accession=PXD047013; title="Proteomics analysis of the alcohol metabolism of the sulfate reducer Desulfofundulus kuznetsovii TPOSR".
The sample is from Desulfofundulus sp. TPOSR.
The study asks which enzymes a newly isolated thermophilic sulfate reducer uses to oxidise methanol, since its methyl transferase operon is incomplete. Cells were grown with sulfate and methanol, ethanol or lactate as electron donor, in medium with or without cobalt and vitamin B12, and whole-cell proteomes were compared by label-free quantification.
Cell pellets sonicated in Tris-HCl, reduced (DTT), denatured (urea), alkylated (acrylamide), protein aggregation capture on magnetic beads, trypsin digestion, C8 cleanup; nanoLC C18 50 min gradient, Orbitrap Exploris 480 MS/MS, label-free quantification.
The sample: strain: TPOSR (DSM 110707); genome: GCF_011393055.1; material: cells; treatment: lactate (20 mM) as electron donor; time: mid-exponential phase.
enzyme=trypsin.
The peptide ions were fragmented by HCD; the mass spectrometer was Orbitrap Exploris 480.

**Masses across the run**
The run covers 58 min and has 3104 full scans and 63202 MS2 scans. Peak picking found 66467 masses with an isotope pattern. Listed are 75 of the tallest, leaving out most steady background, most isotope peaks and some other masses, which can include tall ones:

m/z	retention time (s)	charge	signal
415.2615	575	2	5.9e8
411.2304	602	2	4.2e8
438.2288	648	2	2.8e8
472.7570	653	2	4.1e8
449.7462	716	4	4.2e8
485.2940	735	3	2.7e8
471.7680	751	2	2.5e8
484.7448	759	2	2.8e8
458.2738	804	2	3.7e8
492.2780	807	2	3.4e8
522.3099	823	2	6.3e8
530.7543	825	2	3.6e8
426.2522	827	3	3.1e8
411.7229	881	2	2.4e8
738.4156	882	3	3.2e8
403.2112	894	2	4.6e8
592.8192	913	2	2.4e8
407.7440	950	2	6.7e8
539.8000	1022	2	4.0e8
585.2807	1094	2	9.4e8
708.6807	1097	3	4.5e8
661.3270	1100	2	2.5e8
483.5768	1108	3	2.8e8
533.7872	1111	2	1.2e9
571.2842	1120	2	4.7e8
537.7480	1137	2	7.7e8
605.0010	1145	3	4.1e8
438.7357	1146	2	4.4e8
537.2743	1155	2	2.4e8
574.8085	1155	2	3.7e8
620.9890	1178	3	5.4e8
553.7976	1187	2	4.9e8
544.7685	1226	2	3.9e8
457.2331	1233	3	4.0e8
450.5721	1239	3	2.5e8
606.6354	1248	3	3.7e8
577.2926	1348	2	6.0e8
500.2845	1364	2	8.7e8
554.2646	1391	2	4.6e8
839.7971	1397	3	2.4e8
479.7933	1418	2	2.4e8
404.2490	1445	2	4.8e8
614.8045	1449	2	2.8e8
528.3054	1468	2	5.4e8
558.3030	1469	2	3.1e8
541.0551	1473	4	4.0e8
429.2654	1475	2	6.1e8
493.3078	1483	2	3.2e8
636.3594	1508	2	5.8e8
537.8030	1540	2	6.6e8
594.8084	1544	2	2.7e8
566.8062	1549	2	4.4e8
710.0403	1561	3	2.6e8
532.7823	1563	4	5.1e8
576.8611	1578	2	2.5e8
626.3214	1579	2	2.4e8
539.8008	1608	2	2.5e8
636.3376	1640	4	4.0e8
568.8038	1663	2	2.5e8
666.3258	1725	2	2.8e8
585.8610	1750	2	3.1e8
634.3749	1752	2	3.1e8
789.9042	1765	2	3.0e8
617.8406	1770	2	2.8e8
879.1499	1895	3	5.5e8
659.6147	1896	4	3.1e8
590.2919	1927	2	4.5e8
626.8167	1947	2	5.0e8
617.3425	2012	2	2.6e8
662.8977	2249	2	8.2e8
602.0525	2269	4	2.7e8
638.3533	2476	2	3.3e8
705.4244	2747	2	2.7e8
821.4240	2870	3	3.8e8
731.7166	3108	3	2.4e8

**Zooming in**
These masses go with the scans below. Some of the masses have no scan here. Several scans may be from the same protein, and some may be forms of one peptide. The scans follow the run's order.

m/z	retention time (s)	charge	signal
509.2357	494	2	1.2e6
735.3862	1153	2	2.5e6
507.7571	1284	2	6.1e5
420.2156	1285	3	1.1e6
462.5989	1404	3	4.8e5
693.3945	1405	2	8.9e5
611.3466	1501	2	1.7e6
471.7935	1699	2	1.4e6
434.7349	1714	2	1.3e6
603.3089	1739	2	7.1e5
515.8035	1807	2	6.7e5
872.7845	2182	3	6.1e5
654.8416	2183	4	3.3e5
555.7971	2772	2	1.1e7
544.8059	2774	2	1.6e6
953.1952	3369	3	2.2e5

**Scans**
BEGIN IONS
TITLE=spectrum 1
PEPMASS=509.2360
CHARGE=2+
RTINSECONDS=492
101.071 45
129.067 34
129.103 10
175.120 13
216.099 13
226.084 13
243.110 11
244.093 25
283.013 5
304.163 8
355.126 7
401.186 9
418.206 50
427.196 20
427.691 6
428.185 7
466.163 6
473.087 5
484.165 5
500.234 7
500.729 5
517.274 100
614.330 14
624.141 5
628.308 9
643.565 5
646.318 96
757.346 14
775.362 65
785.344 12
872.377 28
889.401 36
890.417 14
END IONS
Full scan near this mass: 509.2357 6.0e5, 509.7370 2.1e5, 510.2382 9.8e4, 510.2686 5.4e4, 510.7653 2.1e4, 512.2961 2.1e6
Peptide matches:
1. GANEEVNER, 99%
Source protein: Flagellar motor switch protein FliG (fliG, A0A6N7INC1, Desulfofundulus thermobenzoicus)
Fragment annotation: y1+ 175.12 | y2+ 304.16 | y3+ 418.21 | y4+ 517.27 | y5+ 646.32 | y6+ 775.36 | y7+ 889.40 | b2+ 129.07 | b3+ 243.11 | y5-H2O+ 628.31 | y6-H2O+ 757.35 | y7-NH3+ 872.38 | b3-NH3+ 226.08 | b4-NH3+ 355.13 | b5-NH3+ 484.17 | a2+ 101.07 | precursor-H2O++ 500.23 | int(NE-CO) 216.10 | int(NE) 244.09

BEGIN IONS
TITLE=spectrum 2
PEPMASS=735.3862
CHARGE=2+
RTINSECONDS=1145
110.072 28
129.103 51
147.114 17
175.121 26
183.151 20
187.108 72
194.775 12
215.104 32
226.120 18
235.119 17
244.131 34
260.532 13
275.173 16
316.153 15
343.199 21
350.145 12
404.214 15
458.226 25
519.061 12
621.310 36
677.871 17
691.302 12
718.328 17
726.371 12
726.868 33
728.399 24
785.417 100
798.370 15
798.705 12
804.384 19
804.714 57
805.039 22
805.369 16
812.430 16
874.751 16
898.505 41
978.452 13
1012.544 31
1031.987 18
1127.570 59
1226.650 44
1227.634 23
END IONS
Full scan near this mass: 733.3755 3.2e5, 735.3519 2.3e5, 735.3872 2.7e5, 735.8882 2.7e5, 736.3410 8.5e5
Peptide matches:
1. DKVDNLGPNLEGAK, 99%
Source protein: Uncharacterized protein (SAMN02745219_00401, A0A1M6BI42, Desulfofundulus thermosubterraneus)
Fragment annotation: y1+ 147.11 | y3+ 275.17 | y4+ 404.21 | y7+ 728.40 | y8+ 785.42 | y9+ 898.51 | y10+ 1012.54 | y11+ 1127.57 | y12+ 1226.65 | y13++ 677.87 | b2+ 244.13 | b3+ 343.20 | b4+ 458.23 | y1-H2O+ 129.10 | b2-H2O+ 226.12 | precursor-H2O++ 726.37 | precursor-NH3++ 726.87 | int(VD-CO) 187.11 | int(VD) 215.10

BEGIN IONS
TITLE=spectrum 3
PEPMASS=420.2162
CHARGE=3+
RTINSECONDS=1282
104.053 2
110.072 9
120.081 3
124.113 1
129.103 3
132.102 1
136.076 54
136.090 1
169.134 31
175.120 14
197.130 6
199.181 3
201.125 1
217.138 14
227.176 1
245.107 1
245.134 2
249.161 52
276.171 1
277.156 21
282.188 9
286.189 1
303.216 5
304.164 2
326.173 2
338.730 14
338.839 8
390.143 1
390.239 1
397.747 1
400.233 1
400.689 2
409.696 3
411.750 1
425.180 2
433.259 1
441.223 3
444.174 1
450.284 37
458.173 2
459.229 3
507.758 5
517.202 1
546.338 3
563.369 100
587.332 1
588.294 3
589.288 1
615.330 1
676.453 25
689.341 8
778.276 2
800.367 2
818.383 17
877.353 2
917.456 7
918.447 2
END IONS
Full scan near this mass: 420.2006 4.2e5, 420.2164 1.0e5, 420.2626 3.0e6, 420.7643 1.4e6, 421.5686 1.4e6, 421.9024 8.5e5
Peptide matches:
1. LMPVETFHER, 99%
Source protein: Malate/lactate/ureidoglycolate dehydrogenase, LDH2 family (SAMN02745219_00780, A0A1M6CWV7, Desulfofundulus thermosubterraneus)
Fragment annotation: y1+ 175.12 | y2+ 304.16 | y3+ 441.22 | y4+ 588.29 | y5+ 689.34 | y6+ 818.38 | y6++ 409.70 | y7+ 917.46 | y7++ 459.23 | y8++ 507.76 | y8+++ 338.84 | b2+ 245.13 | y6-H2O+ 800.37 | y6-H2O++ 400.69 | a2+ 217.14 | immonium M 104.05 | immonium H 110.07 | immonium F 120.08

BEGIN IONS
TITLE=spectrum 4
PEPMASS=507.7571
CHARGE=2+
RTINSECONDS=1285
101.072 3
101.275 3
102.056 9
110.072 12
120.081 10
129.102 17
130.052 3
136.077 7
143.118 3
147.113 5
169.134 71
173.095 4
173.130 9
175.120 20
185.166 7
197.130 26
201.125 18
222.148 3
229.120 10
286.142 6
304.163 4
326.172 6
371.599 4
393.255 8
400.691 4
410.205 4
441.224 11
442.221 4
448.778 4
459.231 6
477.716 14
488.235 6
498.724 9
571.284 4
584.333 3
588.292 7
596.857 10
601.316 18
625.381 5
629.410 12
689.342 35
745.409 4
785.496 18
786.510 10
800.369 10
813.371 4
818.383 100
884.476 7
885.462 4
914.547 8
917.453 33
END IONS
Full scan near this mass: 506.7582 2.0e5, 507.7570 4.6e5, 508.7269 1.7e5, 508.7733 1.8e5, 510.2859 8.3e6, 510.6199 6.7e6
Compared with scan 3, this peptide measures about 244.13 Da lighter. The two peak together, so the shorter may have broken off the longer in the ion source. Shared peaks include scan 3's y1+, y2+, y3+, y4+, y5+, y6+, y7+ and y7++.
Peptide matches:
1. PVETFHER, 99%
Source protein: Malate/lactate/ureidoglycolate dehydrogenase, LDH2 family (SAMN02745219_00780, A0A1M6CWV7, Desulfofundulus thermosubterraneus)
Fragment annotation: y1+ 175.12 | y2+ 304.16 | y3+ 441.22 | y4+ 588.29 | y5+ 689.34 | y6+ 818.38 | y7+ 917.45 | y7++ 459.23 | b2+ 197.13 | b3+ 326.17 | y6-H2O+ 800.37 | y6-H2O++ 400.69 | a2+ 169.13 | int(VE-CO) 201.13 | int(VE) 229.12 | immonium E 102.06 | immonium H 110.07 | immonium F 120.08

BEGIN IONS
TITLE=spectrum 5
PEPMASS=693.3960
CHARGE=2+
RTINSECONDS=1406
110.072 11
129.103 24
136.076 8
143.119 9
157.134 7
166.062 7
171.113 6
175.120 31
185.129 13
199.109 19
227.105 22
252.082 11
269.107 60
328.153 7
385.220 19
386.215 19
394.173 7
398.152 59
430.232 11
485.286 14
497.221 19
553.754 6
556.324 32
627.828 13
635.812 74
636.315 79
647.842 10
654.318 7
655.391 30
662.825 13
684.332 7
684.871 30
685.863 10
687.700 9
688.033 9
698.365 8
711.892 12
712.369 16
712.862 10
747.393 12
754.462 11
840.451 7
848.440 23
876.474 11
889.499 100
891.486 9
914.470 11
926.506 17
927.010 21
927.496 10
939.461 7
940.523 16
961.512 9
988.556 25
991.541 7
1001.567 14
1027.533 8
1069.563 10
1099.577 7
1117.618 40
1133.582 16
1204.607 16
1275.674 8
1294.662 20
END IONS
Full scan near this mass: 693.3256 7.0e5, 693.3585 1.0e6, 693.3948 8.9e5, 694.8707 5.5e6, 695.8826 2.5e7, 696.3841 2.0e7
Peptide matches:
1. RLDETGEIIIAR, 90%
Source protein: Flagellar motor switch protein FliG (fliG, A0A6N7INC1, Desulfofundulus thermobenzoicus)
Fragment annotation: y1+ 175.12 | y9+ 1001.57 | b3+ 385.22 | b8+ 914.47 | b9+ 1027.53 | y10-NH3+ 1099.58 | b6-H2O+ 654.32 | b6-NH3++ 328.15 | precursor-NH3++ 684.87

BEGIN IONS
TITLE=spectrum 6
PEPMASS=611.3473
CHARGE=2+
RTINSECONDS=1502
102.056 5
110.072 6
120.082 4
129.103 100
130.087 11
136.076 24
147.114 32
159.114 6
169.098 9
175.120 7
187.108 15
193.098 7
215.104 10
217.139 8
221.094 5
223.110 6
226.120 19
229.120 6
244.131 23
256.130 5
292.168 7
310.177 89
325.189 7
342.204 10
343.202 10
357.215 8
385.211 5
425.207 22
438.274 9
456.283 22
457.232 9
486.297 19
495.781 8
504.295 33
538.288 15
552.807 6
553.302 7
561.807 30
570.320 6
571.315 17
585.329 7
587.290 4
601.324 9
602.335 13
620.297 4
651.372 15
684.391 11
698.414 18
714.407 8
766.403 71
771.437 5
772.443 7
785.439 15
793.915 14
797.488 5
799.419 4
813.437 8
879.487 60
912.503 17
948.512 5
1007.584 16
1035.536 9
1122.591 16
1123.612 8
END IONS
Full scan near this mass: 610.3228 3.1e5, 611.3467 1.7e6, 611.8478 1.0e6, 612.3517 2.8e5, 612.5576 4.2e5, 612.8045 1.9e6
Peptide matches:
1. VDKIDIIDYK, 90%
Source protein: Small ribosomal subunit protein bS18 (rpsR, A0A1M6D4E3, Desulfofundulus thermosubterraneus)
Fragment annotation: y1+ 147.11 | y2+ 310.18 | y3+ 425.21 | y4+ 538.29 | y5+ 651.37 | y6+ 766.40 | y7+ 879.49 | y8+ 1007.58 | y8++ 504.30 | y9+ 1122.59 | y9++ 561.81 | b2+ 215.10 | b3+ 343.20 | b4+ 456.28 | b5+ 571.32 | b6+ 684.39 | b7+ 797.49 | b8+ 912.50 | y1-H2O+ 129.10 | y1-NH3+ 130.09 | y2-H2O+ 292.17 | y8-NH3++ 495.78 | y9-H2O++ 552.81 | b3-H2O+ 325.19 | b4-H2O+ 438.27 | b5-H2O+ 553.30 | a2+ 187.11 | precursor-H2O++ 602.34 | int(ID) 229.12 | int(DK) 244.13 | int(IDI) 342.20 | int(DKI) 357.22 | int(DIID) 457.23 | immonium Y 136.08

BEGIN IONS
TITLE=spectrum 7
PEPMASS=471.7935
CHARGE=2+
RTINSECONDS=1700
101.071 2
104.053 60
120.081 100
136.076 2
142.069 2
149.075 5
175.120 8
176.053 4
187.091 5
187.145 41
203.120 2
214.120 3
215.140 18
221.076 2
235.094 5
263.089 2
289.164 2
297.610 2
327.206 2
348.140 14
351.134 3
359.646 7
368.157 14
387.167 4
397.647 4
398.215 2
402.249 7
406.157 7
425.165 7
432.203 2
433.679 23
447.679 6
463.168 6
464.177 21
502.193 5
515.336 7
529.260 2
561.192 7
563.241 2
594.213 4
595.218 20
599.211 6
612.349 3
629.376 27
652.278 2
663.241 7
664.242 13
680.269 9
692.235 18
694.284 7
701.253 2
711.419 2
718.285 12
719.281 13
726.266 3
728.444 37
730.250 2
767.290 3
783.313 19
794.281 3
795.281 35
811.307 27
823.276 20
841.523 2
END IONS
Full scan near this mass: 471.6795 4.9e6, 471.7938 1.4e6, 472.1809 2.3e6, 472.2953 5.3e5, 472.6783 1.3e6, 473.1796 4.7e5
Peptide matches:
1. TLVNILNR, 99%
Source protein: Flagellar motor switch protein FliG (fliG, A0A6N7INC1, Desulfofundulus thermobenzoicus)
Fragment annotation: y1+ 175.12 | y2+ 289.16 | y3+ 402.25 | y4+ 515.34 | y5+ 629.38 | y6+ 728.44 | y7+ 841.52 | b2+ 215.14 | y5-NH3+ 612.35 | y6-NH3+ 711.42 | a2+ 187.15 | int(LVN) 327.21

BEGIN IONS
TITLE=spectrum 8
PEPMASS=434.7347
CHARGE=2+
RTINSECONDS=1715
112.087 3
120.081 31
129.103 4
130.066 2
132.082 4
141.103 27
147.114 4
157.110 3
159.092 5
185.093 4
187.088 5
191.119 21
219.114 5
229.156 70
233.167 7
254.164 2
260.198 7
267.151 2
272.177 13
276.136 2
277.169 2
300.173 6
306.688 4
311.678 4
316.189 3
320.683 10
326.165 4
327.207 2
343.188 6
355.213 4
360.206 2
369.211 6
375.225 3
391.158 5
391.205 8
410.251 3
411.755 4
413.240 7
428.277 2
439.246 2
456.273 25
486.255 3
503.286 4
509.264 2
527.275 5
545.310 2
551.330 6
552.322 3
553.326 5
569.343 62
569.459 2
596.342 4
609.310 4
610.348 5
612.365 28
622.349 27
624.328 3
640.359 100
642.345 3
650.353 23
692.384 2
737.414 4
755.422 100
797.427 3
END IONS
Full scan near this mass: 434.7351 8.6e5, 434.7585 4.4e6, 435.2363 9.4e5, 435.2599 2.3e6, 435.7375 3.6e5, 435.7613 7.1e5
Peptide matches:
1. AFFQDLK, 90%
Source protein: Putative redox protein (SAMN02745219_00379, A0A1M6BCE9, Desulfofundulus thermosubterraneus)
Fragment annotation: y1+ 147.11 | y2+ 260.20 | y3+ 375.23 | y4+ 503.29 | y5+ 650.35 | y6+ 797.43 | b2+ 219.11 | y1-H2O+ 129.10 | y4-NH3+ 486.26 | a2+ 191.12 | immonium F 120.08

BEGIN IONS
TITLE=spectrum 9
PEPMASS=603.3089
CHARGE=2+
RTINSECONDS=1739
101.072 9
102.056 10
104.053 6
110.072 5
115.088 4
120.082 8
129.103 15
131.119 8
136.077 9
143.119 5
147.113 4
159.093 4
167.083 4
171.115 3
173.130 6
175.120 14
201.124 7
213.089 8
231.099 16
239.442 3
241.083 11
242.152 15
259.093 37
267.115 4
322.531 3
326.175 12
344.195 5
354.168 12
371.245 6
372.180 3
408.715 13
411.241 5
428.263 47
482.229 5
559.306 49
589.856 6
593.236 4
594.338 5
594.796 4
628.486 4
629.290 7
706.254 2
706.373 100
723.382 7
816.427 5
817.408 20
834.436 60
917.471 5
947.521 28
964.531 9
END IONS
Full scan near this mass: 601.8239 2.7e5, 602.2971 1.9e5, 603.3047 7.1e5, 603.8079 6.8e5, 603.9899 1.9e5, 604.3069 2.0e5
Peptide matches:
1. EEIQFMGPVR, 99%
Source protein: a variant or close relative of Flagellar motor switch protein FliG (fliG, A0A6N7INC1, Desulfofundulus thermobenzoicus)
Fragment annotation: y1+ 175.12 | y3+ 371.25 | y4+ 428.26 | y5+ 559.31 | y6+ 706.37 | y7+ 834.44 | y8+ 947.52 | b2+ 259.09 | b3+ 372.18 | y4-NH3+ 411.24 | y7-NH3+ 817.41 | b2-H2O+ 241.08 | b3-H2O+ 354.17 | b4-H2O+ 482.23 | a1+ 102.06 | a2+ 231.10 | precursor-NH3++ 594.80 | int(IQ) 242.15 | immonium Q 101.07 | immonium M 104.05 | immonium F 120.08

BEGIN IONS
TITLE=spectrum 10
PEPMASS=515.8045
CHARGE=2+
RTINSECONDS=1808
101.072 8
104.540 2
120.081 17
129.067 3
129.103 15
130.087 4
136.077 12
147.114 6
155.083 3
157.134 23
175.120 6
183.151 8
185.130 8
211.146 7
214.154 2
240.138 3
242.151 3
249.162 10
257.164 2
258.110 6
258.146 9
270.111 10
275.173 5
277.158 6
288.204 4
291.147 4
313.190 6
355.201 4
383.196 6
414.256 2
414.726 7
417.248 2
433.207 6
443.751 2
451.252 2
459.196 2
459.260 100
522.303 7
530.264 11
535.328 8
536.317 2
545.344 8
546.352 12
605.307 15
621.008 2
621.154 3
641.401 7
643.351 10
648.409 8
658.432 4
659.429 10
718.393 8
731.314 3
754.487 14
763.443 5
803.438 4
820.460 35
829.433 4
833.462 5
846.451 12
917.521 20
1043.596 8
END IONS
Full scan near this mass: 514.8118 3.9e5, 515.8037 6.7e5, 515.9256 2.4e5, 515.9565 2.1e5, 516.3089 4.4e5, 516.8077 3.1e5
Peptide matches:
1. LPGDIFIQK, 99%
Source protein: DUF2905 domain-containing protein (SAMN02745219_01925, A0A1M6H7L8, Desulfofundulus thermosubterraneus)
Fragment annotation: y1+ 147.11 | y2+ 275.17 | y4+ 535.33 | y5+ 648.41 | y6+ 763.44 | y7+ 820.46 | y8+ 917.52 | y8++ 459.26 | b2+ 211.15 | b4+ 383.20 | b6+ 643.35 | y1-H2O+ 129.10 | y1-NH3+ 130.09 | y2-H2O+ 257.16 | y2-NH3+ 258.15 | y7-NH3+ 803.44 | a2+ 183.15 | a4+ 355.20 | int(PG) 155.08 | int(IQ-CO) 214.15 | int(IQ) 242.15 | int(PGD) 270.11 | int(PGDIF) 530.26 | immonium Q 101.07 | immonium F 120.08
Likely interfering peptide: AIQLGMELR (2+), giving y1+ 175.12 | b2+ 185.13 | y2+ 288.20 | b3+ 313.19 | y3+ 417.25 | y6+ 718.39 | y7+ 846.45

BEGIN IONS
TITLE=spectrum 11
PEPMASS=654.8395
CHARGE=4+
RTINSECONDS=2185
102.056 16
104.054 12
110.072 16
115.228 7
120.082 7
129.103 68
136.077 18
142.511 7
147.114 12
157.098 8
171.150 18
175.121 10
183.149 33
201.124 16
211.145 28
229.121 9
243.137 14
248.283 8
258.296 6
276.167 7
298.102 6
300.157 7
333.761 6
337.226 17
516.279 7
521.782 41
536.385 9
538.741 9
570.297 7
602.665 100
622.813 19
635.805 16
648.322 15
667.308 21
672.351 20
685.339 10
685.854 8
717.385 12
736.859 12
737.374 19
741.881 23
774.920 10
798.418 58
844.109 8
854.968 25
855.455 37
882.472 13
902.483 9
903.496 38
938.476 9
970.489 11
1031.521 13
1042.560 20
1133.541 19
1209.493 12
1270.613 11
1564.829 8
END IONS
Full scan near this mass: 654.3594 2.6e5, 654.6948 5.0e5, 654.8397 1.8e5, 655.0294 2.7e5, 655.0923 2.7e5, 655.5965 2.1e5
Peptide matches:
1. STEKTILEELEVSDPDLADEVRK, 90%
Source protein: Flagellar motor switch protein FliG (fliG, A0A6N7INC1, Desulfofundulus thermobenzoicus)
Fragment annotation: y1+ 147.11 | y6+ 717.39 | y9+ 1042.56 | y9++ 521.78 | y11++ 622.81 | y12++ 672.35 | y13++ 736.86 | b8+ 902.48 | b9+ 1031.52 | y1-H2O+ 129.10 | y10-H2O++ 570.30 | y17-NH3++ 970.49 | immonium E 102.06

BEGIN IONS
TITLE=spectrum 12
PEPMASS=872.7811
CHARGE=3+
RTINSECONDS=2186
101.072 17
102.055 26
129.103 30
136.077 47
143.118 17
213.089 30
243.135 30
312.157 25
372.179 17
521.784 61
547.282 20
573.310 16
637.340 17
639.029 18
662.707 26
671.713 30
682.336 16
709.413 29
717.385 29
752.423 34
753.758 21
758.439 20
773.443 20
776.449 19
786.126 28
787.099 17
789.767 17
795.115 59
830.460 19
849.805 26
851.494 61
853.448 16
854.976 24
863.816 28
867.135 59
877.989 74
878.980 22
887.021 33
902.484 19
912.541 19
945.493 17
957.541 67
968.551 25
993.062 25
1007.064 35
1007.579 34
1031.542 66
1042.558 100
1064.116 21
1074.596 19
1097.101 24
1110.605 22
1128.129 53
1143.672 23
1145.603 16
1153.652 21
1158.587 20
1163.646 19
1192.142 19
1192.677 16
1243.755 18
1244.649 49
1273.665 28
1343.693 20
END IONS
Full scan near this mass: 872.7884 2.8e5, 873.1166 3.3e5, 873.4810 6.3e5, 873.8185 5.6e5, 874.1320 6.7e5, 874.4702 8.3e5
Same neutral mass as scan 11, at another charge and at about the same time. Shared peaks include that scan's b8+, b9+, y6+, y9+ and y9++.
Peptide matches:
1. STEKTILEELEVSDPDLADEVRK, 90%
Source protein: Flagellar motor switch protein FliG (fliG, A0A6N7INC1, Desulfofundulus thermobenzoicus)
Fragment annotation: y6+ 717.39 | y7+ 830.46 | y8+ 945.49 | y9+ 1042.56 | y9++ 521.78 | y12+ 1343.69 | b5+ 547.28 | b7+ 773.44 | b8+ 902.48 | b9+ 1031.54 | b11+ 1273.67 | b11++ 637.34 | y1-H2O+ 129.10 | int(LEE) 372.18 | immonium E 102.06

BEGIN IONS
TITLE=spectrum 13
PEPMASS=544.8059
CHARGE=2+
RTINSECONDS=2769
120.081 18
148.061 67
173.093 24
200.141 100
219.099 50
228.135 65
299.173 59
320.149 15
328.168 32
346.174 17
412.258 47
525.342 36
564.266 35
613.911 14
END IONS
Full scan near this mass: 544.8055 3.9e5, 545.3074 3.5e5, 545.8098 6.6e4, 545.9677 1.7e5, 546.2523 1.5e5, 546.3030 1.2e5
Peptide matches:
1. NIALLPFTAE, 99%
Source protein: Small ribosomal subunit protein bS18 (rpsR, A0A1M6D4E3, Desulfofundulus thermosubterraneus)
Fragment annotation: y1+ 148.06 | y2+ 219.10 | y3+ 320.15 | y5+ 564.27 | b2+ 228.14 | b3+ 299.17 | b4+ 412.26 | b5+ 525.34 | a2+ 200.14 | int(TA) 173.09 | immonium F 120.08

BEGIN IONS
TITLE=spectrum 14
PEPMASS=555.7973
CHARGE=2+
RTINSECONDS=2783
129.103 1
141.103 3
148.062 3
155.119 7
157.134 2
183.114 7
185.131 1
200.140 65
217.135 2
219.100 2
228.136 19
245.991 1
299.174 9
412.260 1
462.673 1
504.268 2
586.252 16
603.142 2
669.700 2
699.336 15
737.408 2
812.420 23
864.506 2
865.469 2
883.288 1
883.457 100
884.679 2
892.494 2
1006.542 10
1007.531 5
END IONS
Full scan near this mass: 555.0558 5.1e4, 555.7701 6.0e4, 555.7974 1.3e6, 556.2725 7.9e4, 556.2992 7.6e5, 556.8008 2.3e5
Peptide matches: no reliable match

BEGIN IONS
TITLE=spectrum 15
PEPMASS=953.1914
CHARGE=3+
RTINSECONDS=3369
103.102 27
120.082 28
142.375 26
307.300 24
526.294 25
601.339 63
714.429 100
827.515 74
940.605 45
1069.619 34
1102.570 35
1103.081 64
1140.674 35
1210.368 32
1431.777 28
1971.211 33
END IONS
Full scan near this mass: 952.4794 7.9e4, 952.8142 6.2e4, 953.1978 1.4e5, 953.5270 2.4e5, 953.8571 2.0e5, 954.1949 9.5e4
Peptide matches:
1. LFKETYEGTITALSYAEILLNQAIR, 90%
Source protein: Acetyl-CoA synthase (SAMN02745219_00984, A0A1M6DNG1, Desulfofundulus thermosubterraneus)
Fragment annotation: y5+ 601.34 | y6+ 714.43 | y7+ 827.52 | y8+ 940.61 | y9+ 1069.62 | y10+ 1140.67 | immonium F 120.08

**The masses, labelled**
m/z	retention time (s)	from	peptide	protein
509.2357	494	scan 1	GANEEVNER	fliG
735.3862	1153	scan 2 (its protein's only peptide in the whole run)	DKVDNLGPNLEGAK	Uncharacterized protein (A0A1M6BI42) (rests on one peptide)
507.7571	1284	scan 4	PVETFHER	Malate/lactate/ureidoglycolate dehydrogenase, LDH2 family (A0A1M6CWV7)
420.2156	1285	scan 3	LMPVETFHER	Malate/lactate/ureidoglycolate dehydrogenase, LDH2 family (A0A1M6CWV7)
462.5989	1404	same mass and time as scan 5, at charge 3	RLDETGEIIIAR	fliG
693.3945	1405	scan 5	RLDETGEIIIAR	fliG
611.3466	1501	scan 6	VDKIDIIDYK	rpsR
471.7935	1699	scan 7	TLVNILNR	fliG
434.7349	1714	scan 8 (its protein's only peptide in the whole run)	AFFQDLK	Putative redox protein (A0A1M6BCE9) (rests on one peptide)
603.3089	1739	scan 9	EEIQFMGPVR	a variant or close relative of fliG
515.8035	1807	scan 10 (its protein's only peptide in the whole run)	LPGDIFIQK	DUF2905 domain-containing protein (A0A1M6H7L8) (rests on one peptide)
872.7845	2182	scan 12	STEKTILEELEVSDPDLADEVRK	fliG
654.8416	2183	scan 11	STEKTILEELEVSDPDLADEVRK	fliG
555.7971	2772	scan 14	unknown	-
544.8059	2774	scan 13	NIALLPFTAE	rpsR
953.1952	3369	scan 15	LFKETYEGTITALSYAEILLNQAIR	Acetyl-CoA synthase (A0A1M6DNG1)

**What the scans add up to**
- Scans 1, 5, 7, 9, 11 and 12: 5 peptides of Flagellar motor switch protein FliG (fliG, A0A6N7INC1, Desulfofundulus thermobenzoicus) or of its close relatives.
- Scans 3 and 4: 2 peptides of Malate/lactate/ureidoglycolate dehydrogenase, LDH2 family (SAMN02745219_00780, A0A1M6CWV7, Desulfofundulus thermosubterraneus). These scans cover residues 275-284 of its 347 residues.
- Scans 6 and 13: 2 peptides of Small ribosomal subunit protein bS18 (rpsR, A0A1M6D4E3, Desulfofundulus thermosubterraneus). These scans cover residues 19-28 and 68-77 of its 77 residues.